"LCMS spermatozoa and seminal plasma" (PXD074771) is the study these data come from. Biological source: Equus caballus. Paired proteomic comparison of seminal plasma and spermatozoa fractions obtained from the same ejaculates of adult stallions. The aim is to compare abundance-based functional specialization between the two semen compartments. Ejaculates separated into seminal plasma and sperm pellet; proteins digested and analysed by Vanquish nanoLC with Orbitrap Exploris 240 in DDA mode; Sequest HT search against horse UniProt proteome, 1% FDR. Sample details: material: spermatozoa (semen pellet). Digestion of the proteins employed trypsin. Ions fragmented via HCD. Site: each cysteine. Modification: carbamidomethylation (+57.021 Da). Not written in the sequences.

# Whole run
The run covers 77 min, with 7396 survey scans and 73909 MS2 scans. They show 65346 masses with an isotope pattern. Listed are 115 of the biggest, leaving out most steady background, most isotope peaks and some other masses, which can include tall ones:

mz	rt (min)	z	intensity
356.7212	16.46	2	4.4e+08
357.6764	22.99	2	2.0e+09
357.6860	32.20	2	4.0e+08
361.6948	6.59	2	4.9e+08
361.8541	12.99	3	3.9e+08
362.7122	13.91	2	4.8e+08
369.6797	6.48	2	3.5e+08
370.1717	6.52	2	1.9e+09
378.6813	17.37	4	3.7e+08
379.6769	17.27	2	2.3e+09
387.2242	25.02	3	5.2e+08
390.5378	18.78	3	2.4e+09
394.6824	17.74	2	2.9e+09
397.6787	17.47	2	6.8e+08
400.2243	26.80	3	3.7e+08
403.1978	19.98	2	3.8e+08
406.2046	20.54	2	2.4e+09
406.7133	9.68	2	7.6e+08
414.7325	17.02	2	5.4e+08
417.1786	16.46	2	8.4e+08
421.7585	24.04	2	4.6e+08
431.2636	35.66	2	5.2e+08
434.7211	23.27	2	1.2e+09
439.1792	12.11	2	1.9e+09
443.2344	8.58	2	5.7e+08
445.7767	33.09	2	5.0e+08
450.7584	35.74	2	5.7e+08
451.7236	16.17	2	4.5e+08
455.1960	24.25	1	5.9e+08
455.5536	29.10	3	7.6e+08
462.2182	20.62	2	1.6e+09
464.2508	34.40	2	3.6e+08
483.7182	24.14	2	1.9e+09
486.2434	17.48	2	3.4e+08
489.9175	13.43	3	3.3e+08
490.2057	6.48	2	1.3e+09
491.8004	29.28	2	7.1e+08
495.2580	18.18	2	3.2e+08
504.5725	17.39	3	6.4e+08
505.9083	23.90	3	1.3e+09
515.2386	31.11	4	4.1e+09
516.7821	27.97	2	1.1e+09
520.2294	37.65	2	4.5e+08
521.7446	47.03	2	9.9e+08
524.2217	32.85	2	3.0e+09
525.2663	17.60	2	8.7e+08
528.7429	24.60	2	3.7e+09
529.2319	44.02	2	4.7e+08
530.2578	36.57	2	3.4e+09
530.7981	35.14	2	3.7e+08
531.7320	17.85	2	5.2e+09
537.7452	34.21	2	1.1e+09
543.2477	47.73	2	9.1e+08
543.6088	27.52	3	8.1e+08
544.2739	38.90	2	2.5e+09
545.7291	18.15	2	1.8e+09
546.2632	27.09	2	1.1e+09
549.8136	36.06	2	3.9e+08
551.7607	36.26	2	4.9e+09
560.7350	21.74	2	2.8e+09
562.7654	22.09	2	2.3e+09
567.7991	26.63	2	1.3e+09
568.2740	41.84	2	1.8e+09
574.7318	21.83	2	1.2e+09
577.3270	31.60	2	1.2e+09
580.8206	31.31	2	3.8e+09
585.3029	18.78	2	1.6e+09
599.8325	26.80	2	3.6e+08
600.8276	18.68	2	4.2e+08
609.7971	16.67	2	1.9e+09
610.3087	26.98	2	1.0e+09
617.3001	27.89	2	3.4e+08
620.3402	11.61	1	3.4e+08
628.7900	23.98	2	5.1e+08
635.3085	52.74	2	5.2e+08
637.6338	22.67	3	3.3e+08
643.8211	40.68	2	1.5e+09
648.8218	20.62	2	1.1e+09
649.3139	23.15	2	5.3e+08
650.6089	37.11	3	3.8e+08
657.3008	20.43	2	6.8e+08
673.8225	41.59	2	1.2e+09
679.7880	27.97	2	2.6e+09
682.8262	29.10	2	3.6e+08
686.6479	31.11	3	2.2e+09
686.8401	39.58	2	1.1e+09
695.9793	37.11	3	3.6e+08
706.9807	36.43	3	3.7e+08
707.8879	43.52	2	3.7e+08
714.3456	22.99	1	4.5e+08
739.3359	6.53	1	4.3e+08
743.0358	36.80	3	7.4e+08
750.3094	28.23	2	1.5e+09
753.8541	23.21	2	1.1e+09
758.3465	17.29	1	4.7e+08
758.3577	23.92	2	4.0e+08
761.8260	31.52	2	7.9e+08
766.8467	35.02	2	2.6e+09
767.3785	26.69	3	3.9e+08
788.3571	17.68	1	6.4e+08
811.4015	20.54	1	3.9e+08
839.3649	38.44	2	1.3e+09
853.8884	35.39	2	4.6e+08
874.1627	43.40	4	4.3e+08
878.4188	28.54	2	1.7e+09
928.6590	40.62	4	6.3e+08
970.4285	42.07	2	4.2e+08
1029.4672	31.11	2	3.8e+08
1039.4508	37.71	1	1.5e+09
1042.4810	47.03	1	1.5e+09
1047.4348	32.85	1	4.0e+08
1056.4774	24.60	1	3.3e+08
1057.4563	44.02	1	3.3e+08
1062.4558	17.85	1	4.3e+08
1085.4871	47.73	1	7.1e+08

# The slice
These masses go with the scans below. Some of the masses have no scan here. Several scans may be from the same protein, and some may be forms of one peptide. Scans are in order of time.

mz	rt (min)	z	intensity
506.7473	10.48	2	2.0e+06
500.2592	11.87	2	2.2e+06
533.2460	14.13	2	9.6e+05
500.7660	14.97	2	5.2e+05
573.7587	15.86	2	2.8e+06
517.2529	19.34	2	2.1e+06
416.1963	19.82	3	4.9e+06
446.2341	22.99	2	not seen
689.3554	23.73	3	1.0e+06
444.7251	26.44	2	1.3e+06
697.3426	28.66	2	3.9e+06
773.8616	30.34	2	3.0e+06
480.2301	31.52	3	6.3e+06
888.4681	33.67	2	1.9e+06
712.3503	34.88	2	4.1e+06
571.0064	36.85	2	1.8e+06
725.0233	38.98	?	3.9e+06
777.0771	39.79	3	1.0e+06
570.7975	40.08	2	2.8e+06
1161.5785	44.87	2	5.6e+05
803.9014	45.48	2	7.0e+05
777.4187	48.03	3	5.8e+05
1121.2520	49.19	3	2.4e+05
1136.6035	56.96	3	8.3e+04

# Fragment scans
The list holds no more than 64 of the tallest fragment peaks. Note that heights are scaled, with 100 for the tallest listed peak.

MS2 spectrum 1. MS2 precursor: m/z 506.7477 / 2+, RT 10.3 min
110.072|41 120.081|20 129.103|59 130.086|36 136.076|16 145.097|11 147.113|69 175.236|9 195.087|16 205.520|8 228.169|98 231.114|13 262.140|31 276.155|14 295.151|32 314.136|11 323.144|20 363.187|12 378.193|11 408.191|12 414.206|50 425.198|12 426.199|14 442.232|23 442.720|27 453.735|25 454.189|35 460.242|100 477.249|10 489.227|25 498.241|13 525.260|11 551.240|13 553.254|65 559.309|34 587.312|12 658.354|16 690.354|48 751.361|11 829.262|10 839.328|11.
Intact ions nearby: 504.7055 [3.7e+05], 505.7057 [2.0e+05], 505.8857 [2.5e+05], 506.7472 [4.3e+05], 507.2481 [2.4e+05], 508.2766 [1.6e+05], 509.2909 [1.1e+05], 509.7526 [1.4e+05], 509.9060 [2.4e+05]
Candidate: GAGHMVPTDK
P(correct): 99%
Runners-up: -
Protein: Carboxypeptidase (CTSA, F6QJ78)
Labelled peaks: 147.11 [y1] | 262.14 [y2] | 363.19 [y3] | 460.24 [y4] | 559.31 [y5] | 690.35 [y6] | 414.21 [y7++] | 442.72 [y8++] | 323.14 [b4] | 454.19 [b5] | 553.25 [b6] | 751.36 [b8] | 129.10 [y1-H2O] | 130.09 [y1-NH3] | 442.23 [y4-H2O] | 295.15 [a4] | 525.26 [a6] | 498.24 [parent-NH3++] | 195.09 [internal GH] | 314.14 [internal PTD] | 425.20 [internal GHMV] | 110.07 [imm H]

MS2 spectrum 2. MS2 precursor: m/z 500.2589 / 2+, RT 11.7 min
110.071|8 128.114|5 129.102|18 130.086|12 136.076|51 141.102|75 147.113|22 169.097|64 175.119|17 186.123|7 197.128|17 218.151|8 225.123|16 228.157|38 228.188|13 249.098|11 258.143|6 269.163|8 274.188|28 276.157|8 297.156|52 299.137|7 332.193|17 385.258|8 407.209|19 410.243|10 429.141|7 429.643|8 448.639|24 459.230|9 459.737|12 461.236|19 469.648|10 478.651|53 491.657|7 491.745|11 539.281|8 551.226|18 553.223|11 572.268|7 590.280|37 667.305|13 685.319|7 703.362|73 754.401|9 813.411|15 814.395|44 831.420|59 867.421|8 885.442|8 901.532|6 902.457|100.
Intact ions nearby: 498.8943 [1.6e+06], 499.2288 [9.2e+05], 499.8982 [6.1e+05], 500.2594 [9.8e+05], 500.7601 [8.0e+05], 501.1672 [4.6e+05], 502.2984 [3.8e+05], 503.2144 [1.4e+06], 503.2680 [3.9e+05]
Candidate: PAQLEENAK
P(correct): 99%
Runners-up: -
Protein: Calcium-binding tyrosine phosphorylation-regulated protein (CABYR, A0A3Q2H8I8)
Labelled peaks: 147.11 [y1] | 218.15 [y2] | 332.19 [y3] | 461.24 [y4] | 590.28 [y5] | 703.36 [y6] | 831.42 [y7] | 902.46 [y8] | 169.10 [b2] | 297.16 [b3] | 410.24 [b4] | 539.28 [b5] | 129.10 [y1-H2O] | 130.09 [y1-NH3] | 572.27 [y5-H2O] | 813.41 [y7-H2O] | 814.40 [y7-NH3] | 407.21 [y7-H2O++] | 141.10 [a2] | 269.16 [a3] | 491.75 [parent-NH3++]

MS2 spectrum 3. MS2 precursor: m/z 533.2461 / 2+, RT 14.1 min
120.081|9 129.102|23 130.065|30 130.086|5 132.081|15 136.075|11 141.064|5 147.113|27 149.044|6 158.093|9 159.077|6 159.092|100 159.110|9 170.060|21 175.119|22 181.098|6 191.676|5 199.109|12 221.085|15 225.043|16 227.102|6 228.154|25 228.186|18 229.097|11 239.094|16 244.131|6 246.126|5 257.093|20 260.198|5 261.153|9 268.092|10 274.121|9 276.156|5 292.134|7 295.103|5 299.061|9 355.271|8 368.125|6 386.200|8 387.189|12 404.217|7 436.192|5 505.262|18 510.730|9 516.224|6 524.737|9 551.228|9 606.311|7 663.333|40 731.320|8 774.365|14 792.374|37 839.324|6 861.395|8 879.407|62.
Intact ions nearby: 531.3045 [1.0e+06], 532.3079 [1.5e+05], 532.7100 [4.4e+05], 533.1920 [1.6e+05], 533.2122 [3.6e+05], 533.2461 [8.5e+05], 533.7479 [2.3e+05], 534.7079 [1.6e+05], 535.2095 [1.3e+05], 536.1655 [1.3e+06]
Candidate: WSEGTTQEK
P(correct): 99%
Runners-up: -
Protein: Calcium-binding tyrosine phosphorylation-regulated protein (CABYR, A0A3Q2H8I8)
Labelled peaks: 147.11 [y1] | 276.16 [y2] | 404.22 [y3] | 505.26 [y4] | 606.31 [y5] | 663.33 [y6] | 792.37 [y7] | 879.41 [y8] | 274.12 [b2] | 129.10 [y1-H2O] | 130.09 [y1-NH3] | 386.20 [y3-H2O] | 387.19 [y3-NH3] | 244.13 [y4-H2O++] | 774.37 [y7-H2O] | 861.40 [y8-H2O] | 246.13 [a2] | 524.74 [parent-NH3++] | 141.06 [internal GT-H2O] | 159.08 [internal GT] | 159.09 [imm W]

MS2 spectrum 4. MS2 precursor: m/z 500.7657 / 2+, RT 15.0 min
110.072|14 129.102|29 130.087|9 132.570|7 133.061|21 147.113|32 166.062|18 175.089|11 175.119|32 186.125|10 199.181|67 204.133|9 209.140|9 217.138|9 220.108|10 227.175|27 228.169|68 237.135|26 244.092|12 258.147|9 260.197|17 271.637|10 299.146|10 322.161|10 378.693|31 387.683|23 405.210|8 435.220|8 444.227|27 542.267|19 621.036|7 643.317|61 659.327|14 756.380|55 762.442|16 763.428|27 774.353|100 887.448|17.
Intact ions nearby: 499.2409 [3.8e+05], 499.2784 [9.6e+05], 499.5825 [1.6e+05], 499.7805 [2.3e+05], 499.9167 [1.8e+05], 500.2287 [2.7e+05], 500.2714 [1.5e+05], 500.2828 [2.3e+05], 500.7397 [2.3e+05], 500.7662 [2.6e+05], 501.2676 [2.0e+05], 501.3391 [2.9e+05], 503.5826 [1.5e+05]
Candidate: LLMTHTER
P(correct): 99%
Runners-up: -
Protein: Cell surface A33 antigen (GPA33, F7DTU0)
Labelled peaks: 175.12 [y1] | 405.21 [y3] | 542.27 [y4] | 271.64 [y4++] | 643.32 [y5] | 322.16 [y5++] | 774.35 [y6] | 387.68 [y6++] | 887.45 [y7] | 444.23 [y7++] | 227.18 [b2] | 435.22 [y7-H2O++] | 199.18 [a2] | 110.07 [imm H]

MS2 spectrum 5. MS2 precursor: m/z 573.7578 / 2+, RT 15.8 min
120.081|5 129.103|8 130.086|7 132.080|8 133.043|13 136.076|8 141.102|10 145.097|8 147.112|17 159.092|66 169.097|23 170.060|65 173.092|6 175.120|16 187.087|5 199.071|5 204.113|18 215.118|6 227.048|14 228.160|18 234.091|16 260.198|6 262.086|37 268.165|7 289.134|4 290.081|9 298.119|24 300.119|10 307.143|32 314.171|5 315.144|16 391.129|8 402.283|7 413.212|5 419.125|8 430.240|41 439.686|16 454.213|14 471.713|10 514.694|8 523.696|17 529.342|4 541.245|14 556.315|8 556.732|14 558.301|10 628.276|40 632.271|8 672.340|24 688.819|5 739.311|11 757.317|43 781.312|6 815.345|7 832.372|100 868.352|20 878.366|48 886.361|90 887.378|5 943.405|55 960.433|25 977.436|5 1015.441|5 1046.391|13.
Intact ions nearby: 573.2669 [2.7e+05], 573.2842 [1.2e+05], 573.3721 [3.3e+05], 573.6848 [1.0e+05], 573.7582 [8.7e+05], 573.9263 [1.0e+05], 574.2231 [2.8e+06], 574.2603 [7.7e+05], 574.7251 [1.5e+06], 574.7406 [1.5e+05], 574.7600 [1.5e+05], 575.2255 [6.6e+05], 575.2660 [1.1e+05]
Candidate: WQCNQPSAR
P(correct): 99%
Runners-up: -
Protein: Ephrin-A1 (EFNA1, F6WFS0)
Labelled peaks: 175.12 [y1] | 430.24 [y4] | 558.30 [y5] | 672.34 [y6] | 832.37 [y7] | 960.43 [y8] | 315.14 [b2] | 413.21 [y4-NH3] | 815.35 [y7-NH3] | 943.41 [y8-NH3] | 471.71 [y8-H2O++] | 298.12 [b2-NH3] | 133.04 [imm C(cam)] | 159.09 [imm W]
Probably mixed in: TCEESSFCK (2+, m/z 574.22): 147.11 [y1] | 262.09 [b2] | 307.14 [y2] | 391.13 [b3] | 454.21 [y3] | 541.25 [y4] | 628.28 [y5] | 757.32 [y6] | 886.36 [y7] | 1046.39 [y8]

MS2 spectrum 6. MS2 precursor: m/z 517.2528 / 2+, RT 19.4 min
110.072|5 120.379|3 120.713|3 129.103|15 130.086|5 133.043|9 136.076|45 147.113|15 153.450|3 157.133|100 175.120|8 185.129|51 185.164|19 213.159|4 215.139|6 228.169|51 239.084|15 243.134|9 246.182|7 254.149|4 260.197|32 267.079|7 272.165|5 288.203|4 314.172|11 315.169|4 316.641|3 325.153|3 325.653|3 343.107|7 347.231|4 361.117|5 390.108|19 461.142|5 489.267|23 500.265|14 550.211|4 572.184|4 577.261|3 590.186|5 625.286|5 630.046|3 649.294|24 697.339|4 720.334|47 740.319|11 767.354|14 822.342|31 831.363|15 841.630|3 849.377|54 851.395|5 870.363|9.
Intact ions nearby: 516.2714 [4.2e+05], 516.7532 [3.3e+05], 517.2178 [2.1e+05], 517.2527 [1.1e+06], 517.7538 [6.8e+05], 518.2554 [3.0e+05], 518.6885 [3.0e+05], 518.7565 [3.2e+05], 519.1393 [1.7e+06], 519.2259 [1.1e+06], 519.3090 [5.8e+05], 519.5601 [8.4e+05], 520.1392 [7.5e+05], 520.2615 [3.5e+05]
Candidate: ALEACGGDLK
P(correct): 99%
Runners-up: -
Protein: Elongation factor Ts, mitochondrial (TSFM, A0A9L0RM92)
Labelled peaks: 147.11 [y1] | 260.20 [y2] | 489.27 [y5] | 649.29 [y6] | 325.15 [y6++] | 720.33 [y7] | 849.38 [y8] | 185.13 [b2] | 314.17 [b3] | 129.10 [y1-H2O] | 130.09 [y1-NH3] | 316.64 [y6-NH3++] | 831.36 [y8-H2O] | 157.13 [a2] | 215.14 [internal LE-CO] | 243.13 [internal LE] | 343.11 [internal EAC-H2O] | 361.12 [internal EAC] | 390.11 [internal CGGD] | 133.04 [imm C(cam)]

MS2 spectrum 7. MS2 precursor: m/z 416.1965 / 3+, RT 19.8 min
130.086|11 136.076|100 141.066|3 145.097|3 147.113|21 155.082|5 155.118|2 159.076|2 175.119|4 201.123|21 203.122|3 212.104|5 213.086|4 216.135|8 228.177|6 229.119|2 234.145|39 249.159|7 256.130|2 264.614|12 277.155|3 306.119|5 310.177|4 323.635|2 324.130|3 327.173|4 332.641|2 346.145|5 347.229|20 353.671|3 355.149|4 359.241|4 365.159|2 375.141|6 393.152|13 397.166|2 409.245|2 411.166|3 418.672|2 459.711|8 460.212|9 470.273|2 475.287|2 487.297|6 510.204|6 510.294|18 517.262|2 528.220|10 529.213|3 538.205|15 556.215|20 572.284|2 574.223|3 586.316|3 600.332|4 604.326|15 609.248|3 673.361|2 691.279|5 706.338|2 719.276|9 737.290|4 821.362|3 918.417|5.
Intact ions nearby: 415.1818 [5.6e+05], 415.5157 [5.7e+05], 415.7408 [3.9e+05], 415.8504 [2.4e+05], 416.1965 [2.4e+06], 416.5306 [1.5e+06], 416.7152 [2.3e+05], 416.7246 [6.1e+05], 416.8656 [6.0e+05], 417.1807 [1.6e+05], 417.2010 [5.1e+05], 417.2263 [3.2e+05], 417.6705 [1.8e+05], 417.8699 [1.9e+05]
Candidate: EGHSYYYISK
P(correct): 99%
Runners-up: -
Protein: Ephrin-A1 (EFNA1, F6WFS0)
Labelled peaks: 147.11 [y1] | 234.15 [y2] | 347.23 [y3] | 510.29 [y4] | 673.36 [y5] | 324.13 [b3] | 411.17 [b4] | 574.22 [b5] | 737.29 [b6] | 130.09 [y1-NH3] | 216.14 [y2-H2O] | 306.12 [b3-H2O] | 393.15 [b4-H2O] | 556.22 [b5-H2O] | 719.28 [b6-H2O] | 159.08 [a2] | 201.12 [internal IS] | 249.16 [internal YI-CO] | 277.16 [internal YI] | 136.08 [imm Y]

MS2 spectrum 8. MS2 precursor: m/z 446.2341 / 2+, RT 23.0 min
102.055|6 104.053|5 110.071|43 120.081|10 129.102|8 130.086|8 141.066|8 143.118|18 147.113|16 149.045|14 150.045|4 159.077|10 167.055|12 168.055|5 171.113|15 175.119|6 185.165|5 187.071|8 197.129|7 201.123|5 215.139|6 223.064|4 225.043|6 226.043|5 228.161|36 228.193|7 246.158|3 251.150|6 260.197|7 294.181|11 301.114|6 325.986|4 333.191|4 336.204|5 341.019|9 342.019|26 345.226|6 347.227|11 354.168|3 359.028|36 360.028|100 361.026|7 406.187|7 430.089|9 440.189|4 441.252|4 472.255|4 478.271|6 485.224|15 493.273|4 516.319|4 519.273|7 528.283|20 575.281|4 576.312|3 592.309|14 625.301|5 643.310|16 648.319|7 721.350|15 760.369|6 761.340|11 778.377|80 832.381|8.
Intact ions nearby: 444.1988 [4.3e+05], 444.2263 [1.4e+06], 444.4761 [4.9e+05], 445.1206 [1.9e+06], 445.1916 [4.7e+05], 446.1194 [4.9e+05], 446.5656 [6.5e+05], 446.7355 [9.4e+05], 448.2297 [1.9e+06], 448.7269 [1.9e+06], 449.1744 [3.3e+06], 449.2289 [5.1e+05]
Candidate: LGENMSLK
P(correct): 99%
Runners-up: -
Protein: Elongation factor Ts, mitochondrial (TSFM, A0A9L0RM92)
Labelled peaks: 147.11 [y1] | 260.20 [y2] | 347.23 [y3] | 478.27 [y4] | 592.31 [y5] | 721.35 [y6] | 778.38 [y7] | 171.11 [b2] | 129.10 [y1-H2O] | 130.09 [y1-NH3] | 575.28 [y5-NH3] | 760.37 [y7-H2O] | 761.34 [y7-NH3] | 143.12 [a2] | 301.11 [internal GEN] | 102.06 [imm E] | 104.05 [imm M]

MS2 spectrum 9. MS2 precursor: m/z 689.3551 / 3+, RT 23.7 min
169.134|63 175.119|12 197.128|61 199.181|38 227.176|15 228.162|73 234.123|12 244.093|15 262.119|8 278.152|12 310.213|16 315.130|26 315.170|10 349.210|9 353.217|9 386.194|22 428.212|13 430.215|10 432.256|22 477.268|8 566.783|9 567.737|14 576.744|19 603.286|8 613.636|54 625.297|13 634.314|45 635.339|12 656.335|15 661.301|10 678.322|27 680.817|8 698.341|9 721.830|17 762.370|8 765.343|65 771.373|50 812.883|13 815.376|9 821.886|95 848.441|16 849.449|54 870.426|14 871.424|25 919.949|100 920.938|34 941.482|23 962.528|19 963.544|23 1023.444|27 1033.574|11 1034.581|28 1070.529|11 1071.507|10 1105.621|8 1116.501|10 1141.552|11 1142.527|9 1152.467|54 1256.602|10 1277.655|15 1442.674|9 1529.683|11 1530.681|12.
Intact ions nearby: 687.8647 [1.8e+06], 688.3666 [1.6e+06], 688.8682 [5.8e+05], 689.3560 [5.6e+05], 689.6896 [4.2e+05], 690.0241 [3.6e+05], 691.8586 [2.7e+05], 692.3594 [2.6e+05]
Candidate: VKPVLSGEDAEAVHSDASVR
P(correct): 99%
Runners-up: -
Protein: Calcium-binding tyrosine phosphorylation-regulated protein (CABYR, A0A3Q2H8I8)
Labelled peaks: 175.12 [y1] | 432.26 [y4] | 634.31 [y6] | 771.37 [y7] | 386.19 [y7++] | 941.48 [y9] | 1070.53 [y10] | 1141.55 [y11] | 1256.60 [y12] | 1442.67 [y14] | 721.83 [y14++] | 1529.68 [y15] | 765.34 [y15++] | 821.89 [y16++] | 871.42 [y17++] | 919.95 [y18++] | 613.64 [y18+++] | 656.34 [y19+++] | 812.88 [y16-H2O++] | 1277.66 [b13-H2O] | 310.21 [internal PVL] | 1530.68 [y15 iso1]

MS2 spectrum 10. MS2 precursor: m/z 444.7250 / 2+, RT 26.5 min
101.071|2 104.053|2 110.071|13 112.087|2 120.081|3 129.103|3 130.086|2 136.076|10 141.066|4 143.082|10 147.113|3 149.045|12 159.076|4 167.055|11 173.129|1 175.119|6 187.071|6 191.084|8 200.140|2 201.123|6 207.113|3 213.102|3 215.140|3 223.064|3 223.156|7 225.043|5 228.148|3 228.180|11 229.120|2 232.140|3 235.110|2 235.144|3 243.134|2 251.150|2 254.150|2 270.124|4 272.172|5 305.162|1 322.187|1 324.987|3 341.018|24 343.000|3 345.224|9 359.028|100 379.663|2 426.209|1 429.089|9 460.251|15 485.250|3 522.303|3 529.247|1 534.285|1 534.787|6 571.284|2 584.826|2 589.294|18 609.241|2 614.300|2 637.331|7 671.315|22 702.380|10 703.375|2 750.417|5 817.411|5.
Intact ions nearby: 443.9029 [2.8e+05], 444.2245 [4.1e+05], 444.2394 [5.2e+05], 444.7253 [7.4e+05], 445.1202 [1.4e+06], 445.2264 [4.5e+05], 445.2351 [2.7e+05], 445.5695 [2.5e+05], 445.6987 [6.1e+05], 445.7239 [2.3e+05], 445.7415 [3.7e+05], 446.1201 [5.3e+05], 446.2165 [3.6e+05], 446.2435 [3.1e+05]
Candidate: ADLEDLGR
P(correct): 99%
Runners-up: -
Protein: Elongation factor Ts, mitochondrial (TSFM, A0A9L0RM92)
Labelled peaks: 175.12 [y1] | 232.14 [y2] | 345.22 [y3] | 460.25 [y4] | 589.29 [y5] | 702.38 [y6] | 817.41 [y7] | 187.07 [b2] | 571.28 [y5-H2O] | 159.08 [a2] | 112.09 [imm R-NH3]

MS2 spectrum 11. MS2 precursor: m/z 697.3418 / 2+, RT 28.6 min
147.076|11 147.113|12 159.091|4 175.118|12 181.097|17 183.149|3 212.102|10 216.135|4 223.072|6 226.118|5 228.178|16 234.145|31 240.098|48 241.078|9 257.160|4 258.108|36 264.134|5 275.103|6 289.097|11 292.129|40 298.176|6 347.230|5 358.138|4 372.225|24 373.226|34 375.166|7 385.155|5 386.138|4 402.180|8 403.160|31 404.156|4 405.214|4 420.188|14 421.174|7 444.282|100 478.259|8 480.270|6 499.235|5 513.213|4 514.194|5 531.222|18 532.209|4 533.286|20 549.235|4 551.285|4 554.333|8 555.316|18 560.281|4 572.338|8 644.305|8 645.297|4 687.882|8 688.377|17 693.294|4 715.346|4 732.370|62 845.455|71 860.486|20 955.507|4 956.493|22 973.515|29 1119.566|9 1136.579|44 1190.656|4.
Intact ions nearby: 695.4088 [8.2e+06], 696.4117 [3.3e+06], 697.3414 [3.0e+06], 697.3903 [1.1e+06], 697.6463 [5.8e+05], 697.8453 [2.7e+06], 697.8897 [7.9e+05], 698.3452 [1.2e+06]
Candidate: EQYQLCQPLSK
P(correct): 99%
Runners-up: -
Protein: Ephrin-A1 (EFNA1, F6WFS0)
Labelled peaks: 147.11 [y1] | 234.15 [y2] | 347.23 [y3] | 444.28 [y4] | 572.34 [y5] | 732.37 [y6] | 845.46 [y7] | 973.52 [y8] | 1136.58 [y9] | 258.11 [b2] | 421.17 [b3] | 549.24 [b4] | 216.14 [y2-H2O] | 554.33 [y5-H2O] | 555.32 [y5-NH3] | 715.35 [y6-NH3] | 955.51 [y8-H2O] | 956.49 [y8-NH3] | 478.26 [y8-H2O++] | 560.28 [y9-NH3++] | 240.10 [b2-H2O] | 241.08 [b2-NH3] | 403.16 [b3-H2O] | 531.22 [b4-H2O] | 532.21 [b4-NH3] | 644.31 [b5-H2O] | 226.12 [internal QP] | 264.13 [internal QY-CO] | 289.10 [internal CQ] | 292.13 [internal QY] | 298.18 [internal PLS] | 402.18 [internal QLC] | 405.21 [internal YQL] | 420.19 [internal QYQ] | 499.24 [internal LCQP]

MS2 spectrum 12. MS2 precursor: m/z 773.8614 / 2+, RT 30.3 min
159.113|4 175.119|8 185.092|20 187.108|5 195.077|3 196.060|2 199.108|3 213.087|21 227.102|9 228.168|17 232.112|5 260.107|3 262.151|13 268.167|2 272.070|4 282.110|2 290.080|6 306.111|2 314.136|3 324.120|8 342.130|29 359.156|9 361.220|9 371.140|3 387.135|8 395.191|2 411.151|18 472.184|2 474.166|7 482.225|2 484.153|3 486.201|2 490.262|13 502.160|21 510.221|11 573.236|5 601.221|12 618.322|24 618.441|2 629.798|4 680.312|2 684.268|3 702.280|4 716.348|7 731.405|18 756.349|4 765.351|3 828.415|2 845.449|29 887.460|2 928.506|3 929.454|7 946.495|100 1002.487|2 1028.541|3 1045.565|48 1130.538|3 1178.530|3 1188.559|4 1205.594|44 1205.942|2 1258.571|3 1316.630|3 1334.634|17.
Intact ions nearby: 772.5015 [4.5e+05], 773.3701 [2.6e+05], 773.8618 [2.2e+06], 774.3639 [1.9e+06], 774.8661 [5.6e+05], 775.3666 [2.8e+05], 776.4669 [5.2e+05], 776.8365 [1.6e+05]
Candidate: DPECVTNLQEVSR
P(correct): 99%
Runners-up: -
Protein: Carboxypeptidase (CTSA, F6QJ78)
Labelled peaks: 175.12 [y1] | 262.15 [y2] | 361.22 [y3] | 490.26 [y4] | 618.32 [y5] | 731.41 [y6] | 845.45 [y7] | 946.50 [y8] | 1045.57 [y9] | 1205.59 [y10] | 1334.63 [y11] | 716.35 [y12++] | 213.09 [b2] | 342.13 [b3] | 502.16 [b4] | 702.28 [b6] | 828.42 [y7-NH3] | 1028.54 [y9-NH3] | 1188.56 [y10-NH3] | 1316.63 [y11-H2O] | 195.08 [b2-H2O] | 324.12 [b3-H2O] | 484.15 [b4-H2O] | 684.27 [b6-H2O] | 185.09 [a2] | 314.14 [a3] | 474.17 [a4] | 765.35 [parent-NH3++] | 159.11 [internal VS-CO] | 187.11 [internal VS] | 199.11 [internal PE-CO] | 227.10 [internal PE] | 232.11 [internal CV-CO] | 260.11 [internal CV] | 272.07 [internal EC-H2O] | 290.08 [internal EC] | 387.14 [internal PEC] | 486.20 [internal PECV]

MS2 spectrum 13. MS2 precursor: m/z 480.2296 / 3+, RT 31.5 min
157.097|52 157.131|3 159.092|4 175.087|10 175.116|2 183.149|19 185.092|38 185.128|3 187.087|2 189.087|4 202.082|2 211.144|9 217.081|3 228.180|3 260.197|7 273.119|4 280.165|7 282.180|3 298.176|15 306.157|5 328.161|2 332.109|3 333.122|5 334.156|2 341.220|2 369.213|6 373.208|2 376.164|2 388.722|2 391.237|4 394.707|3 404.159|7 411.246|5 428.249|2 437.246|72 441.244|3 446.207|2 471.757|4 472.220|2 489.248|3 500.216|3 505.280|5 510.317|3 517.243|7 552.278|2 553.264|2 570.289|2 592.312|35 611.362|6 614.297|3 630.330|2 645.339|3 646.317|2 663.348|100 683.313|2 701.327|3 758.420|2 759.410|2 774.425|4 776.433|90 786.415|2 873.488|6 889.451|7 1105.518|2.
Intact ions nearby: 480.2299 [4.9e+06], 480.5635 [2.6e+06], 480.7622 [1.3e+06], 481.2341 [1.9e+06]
Candidate: FWSEDYTVHVR
P(correct): 90%
Runners-up: -
Protein: Ephrin-A1 (EFNA1, F6WFS0)
Labelled peaks: 175.12 [y1] | 411.25 [y3] | 510.32 [y4] | 611.36 [y5] | 774.43 [y6] | 889.45 [y7] | 1105.52 [y9] | 553.26 [y9++] | 646.32 [y10++] | 334.16 [b2] | 306.16 [a2] | 159.09 [imm W]

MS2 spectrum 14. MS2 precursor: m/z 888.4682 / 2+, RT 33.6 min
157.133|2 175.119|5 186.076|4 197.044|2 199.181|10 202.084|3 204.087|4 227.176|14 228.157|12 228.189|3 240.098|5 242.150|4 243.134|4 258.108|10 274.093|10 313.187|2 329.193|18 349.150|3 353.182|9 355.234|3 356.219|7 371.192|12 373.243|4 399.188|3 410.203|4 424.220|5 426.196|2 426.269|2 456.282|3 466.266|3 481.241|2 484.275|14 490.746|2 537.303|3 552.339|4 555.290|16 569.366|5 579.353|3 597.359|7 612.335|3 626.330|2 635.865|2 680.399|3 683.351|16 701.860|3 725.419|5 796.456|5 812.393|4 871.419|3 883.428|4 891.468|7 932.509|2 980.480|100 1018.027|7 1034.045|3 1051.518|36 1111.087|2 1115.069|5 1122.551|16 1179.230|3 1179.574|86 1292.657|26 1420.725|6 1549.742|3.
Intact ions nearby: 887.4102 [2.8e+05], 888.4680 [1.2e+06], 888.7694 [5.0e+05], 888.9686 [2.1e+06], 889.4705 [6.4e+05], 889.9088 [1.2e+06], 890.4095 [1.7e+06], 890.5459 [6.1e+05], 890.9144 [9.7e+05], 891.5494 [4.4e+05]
Candidate: LLEQLGAAPAEGAPEPGR
P(correct): 99%
Runners-up: -
Protein: Solute carrier family 39 member 8 (SLC39A8, F6RL66)
Labelled peaks: 175.12 [y1] | 329.19 [y3] | 555.29 [y5] | 626.33 [y6] | 683.35 [y7] | 812.39 [y8] | 883.43 [y9] | 980.48 [y10] | 490.75 [y10++] | 1051.52 [y11] | 1122.55 [y12] | 1179.57 [y13] | 1292.66 [y14] | 1420.73 [y15] | 227.18 [b2] | 356.22 [b3] | 484.28 [b4] | 597.36 [b5] | 725.42 [b7] | 796.46 [b8] | 701.86 [y15-H2O++] | 466.27 [b4-H2O] | 579.35 [b5-H2O] | 199.18 [a2] | 456.28 [a4] | 569.37 [a5] | 240.10 [internal EQ-H2O] | 242.15 [internal QL] | 243.13 [internal LE] | 258.11 [internal EQ] | 313.19 [internal LGAA] | 353.18 [internal LEQ-H2O] | 371.19 [internal LEQ] | 426.20 [internal PAEGA]

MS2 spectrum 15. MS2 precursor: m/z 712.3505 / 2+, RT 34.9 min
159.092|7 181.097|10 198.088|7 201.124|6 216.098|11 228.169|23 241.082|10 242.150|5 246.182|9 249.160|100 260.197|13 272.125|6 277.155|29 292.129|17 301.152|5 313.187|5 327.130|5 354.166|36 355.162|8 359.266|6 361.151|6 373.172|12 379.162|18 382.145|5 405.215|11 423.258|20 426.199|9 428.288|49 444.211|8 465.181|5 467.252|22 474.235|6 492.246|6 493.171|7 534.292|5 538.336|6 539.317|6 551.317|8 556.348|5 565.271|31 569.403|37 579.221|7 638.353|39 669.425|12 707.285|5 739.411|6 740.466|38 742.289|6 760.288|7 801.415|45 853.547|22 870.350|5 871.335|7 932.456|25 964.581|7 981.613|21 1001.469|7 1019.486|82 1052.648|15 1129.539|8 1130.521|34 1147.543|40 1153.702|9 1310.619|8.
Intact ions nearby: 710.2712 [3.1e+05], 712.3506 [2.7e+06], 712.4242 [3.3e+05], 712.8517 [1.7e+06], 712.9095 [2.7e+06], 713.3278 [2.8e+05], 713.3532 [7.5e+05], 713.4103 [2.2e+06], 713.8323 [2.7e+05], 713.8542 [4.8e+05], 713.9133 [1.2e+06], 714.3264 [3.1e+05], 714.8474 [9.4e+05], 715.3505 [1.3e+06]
Candidate: LYQSMYSQYLK
P(correct): 99%
Runners-up: -
Protein: Carboxypeptidase (CTSA, F6QJ78)
Labelled peaks: 260.20 [y2] | 423.26 [y3] | 551.32 [y4] | 638.35 [y5] | 801.42 [y6] | 932.46 [y7] | 1019.49 [y8] | 1147.54 [y9] | 1310.62 [y10] | 277.16 [b2] | 405.22 [b3] | 492.25 [b4] | 534.29 [y4-NH3] | 1001.47 [y8-H2O] | 1129.54 [y9-H2O] | 1130.52 [y9-NH3] | 565.27 [y9-H2O++] | 474.24 [b4-H2O] | 249.16 [a2] | 198.09 [internal QS-H2O] | 216.10 [internal QS] | 292.13 [internal YQ] | 361.15 [internal YQS-H2O] | 379.16 [internal YQS] | 382.15 [internal SMY]
Probably mixed in: GDVTAQIALQPALK (2+, m/z 712.91): 272.13 [b3] | 373.17 [b4] | 428.29 [y4] | 444.21 [b5] | 556.35 [y5] | 740.47 [y7] | 853.55 [y8] | 981.61 [y9] | 1052.65 [y10] | 1153.70 [y11]

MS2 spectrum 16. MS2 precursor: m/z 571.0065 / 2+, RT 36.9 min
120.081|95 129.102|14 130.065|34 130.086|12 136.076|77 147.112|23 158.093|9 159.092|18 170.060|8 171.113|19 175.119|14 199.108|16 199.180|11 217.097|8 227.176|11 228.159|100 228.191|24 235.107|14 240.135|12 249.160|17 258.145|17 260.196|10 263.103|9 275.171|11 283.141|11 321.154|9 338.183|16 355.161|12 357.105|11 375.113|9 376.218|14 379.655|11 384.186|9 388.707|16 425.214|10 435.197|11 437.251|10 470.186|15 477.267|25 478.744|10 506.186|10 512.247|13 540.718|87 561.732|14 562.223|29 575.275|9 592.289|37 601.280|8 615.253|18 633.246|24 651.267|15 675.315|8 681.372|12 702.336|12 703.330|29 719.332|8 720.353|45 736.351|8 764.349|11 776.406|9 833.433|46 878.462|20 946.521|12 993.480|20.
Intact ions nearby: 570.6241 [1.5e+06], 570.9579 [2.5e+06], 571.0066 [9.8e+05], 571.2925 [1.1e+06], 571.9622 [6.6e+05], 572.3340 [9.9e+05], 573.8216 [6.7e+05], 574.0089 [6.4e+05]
Candidate: no peptide assigned

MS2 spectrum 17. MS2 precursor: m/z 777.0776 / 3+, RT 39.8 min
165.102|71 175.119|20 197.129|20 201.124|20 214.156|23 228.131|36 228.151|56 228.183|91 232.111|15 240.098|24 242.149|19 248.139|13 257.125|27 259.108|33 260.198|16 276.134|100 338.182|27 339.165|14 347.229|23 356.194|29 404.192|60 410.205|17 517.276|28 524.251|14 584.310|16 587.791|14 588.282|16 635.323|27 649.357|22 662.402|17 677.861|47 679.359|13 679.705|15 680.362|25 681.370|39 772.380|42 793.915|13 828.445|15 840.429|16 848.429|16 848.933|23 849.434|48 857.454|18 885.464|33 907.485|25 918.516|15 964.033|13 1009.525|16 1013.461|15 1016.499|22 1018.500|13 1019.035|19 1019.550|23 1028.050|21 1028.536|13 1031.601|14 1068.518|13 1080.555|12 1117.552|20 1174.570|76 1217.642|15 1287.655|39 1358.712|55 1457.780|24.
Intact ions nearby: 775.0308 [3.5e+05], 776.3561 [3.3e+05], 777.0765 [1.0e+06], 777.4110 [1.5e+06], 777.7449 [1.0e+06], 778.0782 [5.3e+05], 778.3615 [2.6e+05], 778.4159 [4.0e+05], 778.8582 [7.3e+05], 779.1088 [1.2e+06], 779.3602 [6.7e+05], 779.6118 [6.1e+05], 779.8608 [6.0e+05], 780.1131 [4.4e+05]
Candidate: FQQLVQQVALGTMLHCQSLK
P(correct): 99%
Runners-up: -
Protein: Elongation factor Ts, mitochondrial (TSFM, A0A9L0RM92)
Labelled peaks: 260.20 [y2] | 347.23 [y3] | 635.32 [y5] | 772.38 [y6] | 885.46 [y7] | 1016.50 [y8] | 1117.55 [y9] | 1174.57 [y10] | 587.79 [y10++] | 1287.66 [y11] | 1358.71 [y12] | 1457.78 [y13] | 857.45 [y15++] | 276.13 [b2] | 404.19 [b3] | 517.28 [b4] | 848.43 [y15-H2O++] | 848.93 [y15-NH3++] | 1019.04 [y18-NH3++] | 259.11 [b2-NH3] | 248.14 [a2] | 214.16 [internal QL-CO] | 242.15 [internal QL] | 257.13 [internal QQ] | 356.19 [internal VQQ]
Probably mixed in: SLHDALCVLAQTVK (2+, m/z 777.92): 201.12 [b2] | 338.18 [b3] | 524.25 [b5] | 1031.60 [y9] | 1080.56 [b10]

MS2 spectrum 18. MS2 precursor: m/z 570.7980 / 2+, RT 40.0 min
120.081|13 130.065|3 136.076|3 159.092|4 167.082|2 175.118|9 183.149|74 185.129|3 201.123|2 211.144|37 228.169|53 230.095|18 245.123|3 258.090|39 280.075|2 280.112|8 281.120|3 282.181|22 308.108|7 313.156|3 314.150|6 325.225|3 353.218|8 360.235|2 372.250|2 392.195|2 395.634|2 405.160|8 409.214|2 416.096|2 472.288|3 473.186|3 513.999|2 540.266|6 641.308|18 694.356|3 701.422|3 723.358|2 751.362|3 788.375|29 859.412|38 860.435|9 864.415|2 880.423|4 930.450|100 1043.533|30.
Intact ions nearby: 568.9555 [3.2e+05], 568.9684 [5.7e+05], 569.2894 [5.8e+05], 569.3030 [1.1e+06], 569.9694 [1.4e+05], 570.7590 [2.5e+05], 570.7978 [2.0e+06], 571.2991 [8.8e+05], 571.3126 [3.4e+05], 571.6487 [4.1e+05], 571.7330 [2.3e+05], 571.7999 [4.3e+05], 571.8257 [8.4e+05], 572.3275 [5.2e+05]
Candidate: PLAAFTMFSR
P(correct): 99%
Runners-up: -
Protein: Carboxypeptidase (CTSA, F6QJ78)
Labelled peaks: 175.12 [y1] | 641.31 [y5] | 788.38 [y6] | 859.41 [y7] | 930.45 [y8] | 1043.53 [y9] | 211.14 [b2] | 282.18 [b3] | 353.22 [b4] | 245.12 [y2-NH3] | 392.20 [y3-NH3] | 183.15 [a2] | 325.23 [a4] | 185.13 [internal LA] | 120.08 [imm F]

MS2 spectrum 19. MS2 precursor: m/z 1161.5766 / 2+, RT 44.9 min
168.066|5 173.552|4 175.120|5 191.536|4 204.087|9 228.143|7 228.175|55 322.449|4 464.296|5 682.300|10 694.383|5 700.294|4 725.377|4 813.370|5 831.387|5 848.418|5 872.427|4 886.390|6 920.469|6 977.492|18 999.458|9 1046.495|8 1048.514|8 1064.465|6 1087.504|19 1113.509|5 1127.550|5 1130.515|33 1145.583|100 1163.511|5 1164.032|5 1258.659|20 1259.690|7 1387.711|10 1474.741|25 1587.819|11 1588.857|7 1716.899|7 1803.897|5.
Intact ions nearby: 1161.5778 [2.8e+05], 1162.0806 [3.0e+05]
Candidate: GFLNSSELSELPAGPETEGFLK
P(correct): 99%
Runners-up: -
Protein: Elongation factor Ts, mitochondrial (TSFM, A0A9L0RM92)
Labelled peaks: 464.30 [y4] | 694.38 [y6] | 920.47 [y8] | 977.49 [y9] | 1048.51 [y10] | 1145.58 [y11] | 1258.66 [y12] | 1387.71 [y13] | 1474.74 [y14] | 1587.82 [y15] | 1716.90 [y16] | 1803.90 [y17] | 848.42 [b8] | 831.39 [b8-NH3] | 1046.50 [b10-H2O]

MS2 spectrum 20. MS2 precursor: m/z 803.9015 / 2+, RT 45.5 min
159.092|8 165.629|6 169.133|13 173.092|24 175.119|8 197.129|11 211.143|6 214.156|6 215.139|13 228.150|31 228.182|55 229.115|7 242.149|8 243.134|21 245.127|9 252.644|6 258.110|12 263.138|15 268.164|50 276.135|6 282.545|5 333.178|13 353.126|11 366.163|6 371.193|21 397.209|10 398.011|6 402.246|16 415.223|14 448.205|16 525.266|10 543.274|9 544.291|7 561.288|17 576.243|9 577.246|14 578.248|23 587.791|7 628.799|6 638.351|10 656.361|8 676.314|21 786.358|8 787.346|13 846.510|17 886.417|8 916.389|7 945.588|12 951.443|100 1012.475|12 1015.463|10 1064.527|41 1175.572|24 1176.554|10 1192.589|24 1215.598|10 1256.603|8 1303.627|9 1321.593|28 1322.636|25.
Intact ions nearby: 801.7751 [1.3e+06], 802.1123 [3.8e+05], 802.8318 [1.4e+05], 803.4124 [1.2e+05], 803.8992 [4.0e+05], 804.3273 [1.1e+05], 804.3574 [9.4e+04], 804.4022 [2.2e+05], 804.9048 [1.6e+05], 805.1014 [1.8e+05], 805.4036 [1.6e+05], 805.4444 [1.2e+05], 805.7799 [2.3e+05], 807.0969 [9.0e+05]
Candidate: none found

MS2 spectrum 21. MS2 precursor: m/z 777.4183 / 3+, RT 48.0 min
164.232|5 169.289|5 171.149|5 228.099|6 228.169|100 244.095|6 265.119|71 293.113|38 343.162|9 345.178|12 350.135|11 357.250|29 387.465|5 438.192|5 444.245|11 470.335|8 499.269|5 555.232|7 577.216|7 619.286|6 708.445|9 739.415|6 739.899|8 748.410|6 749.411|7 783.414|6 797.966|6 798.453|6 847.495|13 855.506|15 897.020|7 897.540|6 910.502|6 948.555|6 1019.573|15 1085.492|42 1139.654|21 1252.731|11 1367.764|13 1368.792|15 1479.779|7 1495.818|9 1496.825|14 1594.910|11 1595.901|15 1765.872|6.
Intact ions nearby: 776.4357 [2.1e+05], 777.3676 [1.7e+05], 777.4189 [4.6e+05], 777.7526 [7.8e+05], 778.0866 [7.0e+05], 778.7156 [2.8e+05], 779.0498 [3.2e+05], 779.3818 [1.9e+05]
Candidate: YEGSTVVVQDLGNIFTHLPLK
P(correct): 99%
Runners-up: -
Protein: Carboxypeptidase (CTSA, F6QJ78)
Labelled peaks: 357.25 [y3] | 470.34 [y4] | 708.45 [y6] | 855.51 [y7] | 1139.65 [y10] | 1252.73 [y11] | 1367.76 [y12] | 1495.82 [y13] | 748.41 [y13++] | 1594.91 [y14] | 797.97 [y14++] | 847.50 [y15++] | 897.02 [y16++] | 1019.57 [y19++] | 293.11 [b2] | 350.14 [b3] | 739.42 [y13-H2O++] | 739.90 [y13-NH3++] | 265.12 [a2] | 244.10 [internal QD] | 343.16 [internal VQD] | 345.18 [internal GSTV] | 499.27 [internal IFTH] | 1496.83 [y13 iso1] | 1595.90 [y14 iso1]

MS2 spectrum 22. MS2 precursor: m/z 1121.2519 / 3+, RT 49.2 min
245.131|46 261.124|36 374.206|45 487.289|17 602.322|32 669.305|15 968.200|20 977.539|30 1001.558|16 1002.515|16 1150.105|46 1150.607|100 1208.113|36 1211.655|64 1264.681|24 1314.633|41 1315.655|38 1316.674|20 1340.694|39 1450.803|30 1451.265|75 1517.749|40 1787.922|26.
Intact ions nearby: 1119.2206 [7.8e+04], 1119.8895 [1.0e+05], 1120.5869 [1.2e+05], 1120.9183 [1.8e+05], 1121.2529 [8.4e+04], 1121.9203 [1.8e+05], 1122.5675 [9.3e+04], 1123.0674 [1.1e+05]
Candidate: MLSQPYLLDPSITLGQYVEPHGVSVVDFVR with an M+2 precursor
P(correct): 60%
Runners-up: -
Protein: Elongation factor Ts, mitochondrial (TSFM, A0A9L0RM92), if the peptide is right
Labelled peaks: 977.54 [y9] | 1211.66 [y11] | 1340.69 [y12] | 1787.92 [y16] | 1150.11 [y21++] | 245.13 [b2] | 374.21 [internal PYL] | 487.29 [internal PYLL] | 602.32 [internal PYLLD] | 1150.61 [y21++ iso1]

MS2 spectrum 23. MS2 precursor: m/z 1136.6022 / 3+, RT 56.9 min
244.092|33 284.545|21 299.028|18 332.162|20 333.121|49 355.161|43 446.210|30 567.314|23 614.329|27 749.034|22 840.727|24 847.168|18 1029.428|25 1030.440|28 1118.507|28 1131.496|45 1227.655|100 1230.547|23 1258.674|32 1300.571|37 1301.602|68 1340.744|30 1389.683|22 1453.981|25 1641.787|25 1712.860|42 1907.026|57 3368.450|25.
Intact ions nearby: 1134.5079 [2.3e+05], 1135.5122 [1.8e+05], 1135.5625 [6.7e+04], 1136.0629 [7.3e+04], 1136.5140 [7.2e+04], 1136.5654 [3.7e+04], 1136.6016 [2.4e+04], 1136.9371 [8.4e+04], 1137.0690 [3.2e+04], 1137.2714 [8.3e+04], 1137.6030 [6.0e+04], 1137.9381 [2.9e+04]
Candidate: DQPVTAGVTYVEQIPEQIVIPFTDHIAWLK
P(correct): 60%
Runners-up: -
Protein: Calcium-binding tyrosine phosphorylation-regulated protein (CABYR, A0A3Q2H8I8), if the peptide is right
Labelled peaks: 1227.66 [y10] | 614.33 [y10++] | 1340.74 [y11] | 1907.03 [y16] | 244.09 [b2] | 1389.68 [b25++] | 355.16 [internal PEQ] | 567.31 [internal PEQIV]

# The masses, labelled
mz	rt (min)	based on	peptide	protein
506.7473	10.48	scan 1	GAGHMVPTDK	CTSA
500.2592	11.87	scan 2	PAQLEENAK	CABYR
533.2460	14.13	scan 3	WSEGTTQEK	CABYR
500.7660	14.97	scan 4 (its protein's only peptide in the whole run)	LLMTHTER	GPA33 (rests on one peptide)
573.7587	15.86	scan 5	WQCNQPSAR	EFNA1
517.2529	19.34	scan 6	ALEACGGDLK	TSFM
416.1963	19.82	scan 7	EGHSYYYISK	EFNA1
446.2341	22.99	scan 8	LGENMSLK	TSFM
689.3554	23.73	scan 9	VKPVLSGEDAEAVHSDASVR	CABYR
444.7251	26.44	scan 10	ADLEDLGR	TSFM
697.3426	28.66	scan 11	EQYQLCQPLSK	EFNA1
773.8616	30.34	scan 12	DPECVTNLQEVSR	CTSA
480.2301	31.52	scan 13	FWSEDYTVHVR	EFNA1
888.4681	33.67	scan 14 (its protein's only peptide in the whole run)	LLEQLGAAPAEGAPEPGR	SLC39A8 (rests on one peptide)
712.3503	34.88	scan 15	LYQSMYSQYLK	CTSA
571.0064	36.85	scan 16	unlabelled	-
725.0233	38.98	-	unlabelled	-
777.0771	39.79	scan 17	FQQLVQQVALGTMLHCQSLK	TSFM
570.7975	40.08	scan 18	PLAAFTMFSR	CTSA
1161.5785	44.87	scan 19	GFLNSSELSELPAGPETEGFLK	TSFM
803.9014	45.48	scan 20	unlabelled	-
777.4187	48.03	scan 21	YEGSTVVVQDLGNIFTHLPLK	CTSA
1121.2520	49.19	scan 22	MLSQPYLLDPSITLGQYVEPHGVSVVDFVR with an M+2 precursor (uncertain)	TSFM, if the peptide is right
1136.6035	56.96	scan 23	DQPVTAGVTYVEQIPEQIVIPFTDHIAWLK (uncertain)	CABYR, if the peptide is right

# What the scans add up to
- Scans 1, 12, 15, 18 and 21: 5 peptides of Carboxypeptidase (CTSA, F6QJ78). These scans cover residues 308-320, 346-366, 428-438 and 510-529 of its 536 residues.
- Scans 2, 3 and 9: 3 peptides of Calcium-binding tyrosine phosphorylation-regulated protein (CABYR, A0A3Q2H8I8). These scans cover residues 71-79, 359-367 and 436-455 of its 482 residues. Scan 23 may belong here too.
- Scans 5, 7, 11 and 13: 4 peptides of Ephrin-A1 (EFNA1, F6WFS0). These scans cover residues 32-42, 75-85, 90-98 and 122-131 of its 317 residues.
- Scans 6, 8, 10, 17 and 19: 5 peptides of Elongation factor Ts, mitochondrial (TSFM, A0A9L0RM92). These scans cover residues 109-118, 176-195, 204-225, 235-242 and 289-296 of its 367 residues. Scan 22 may belong here too.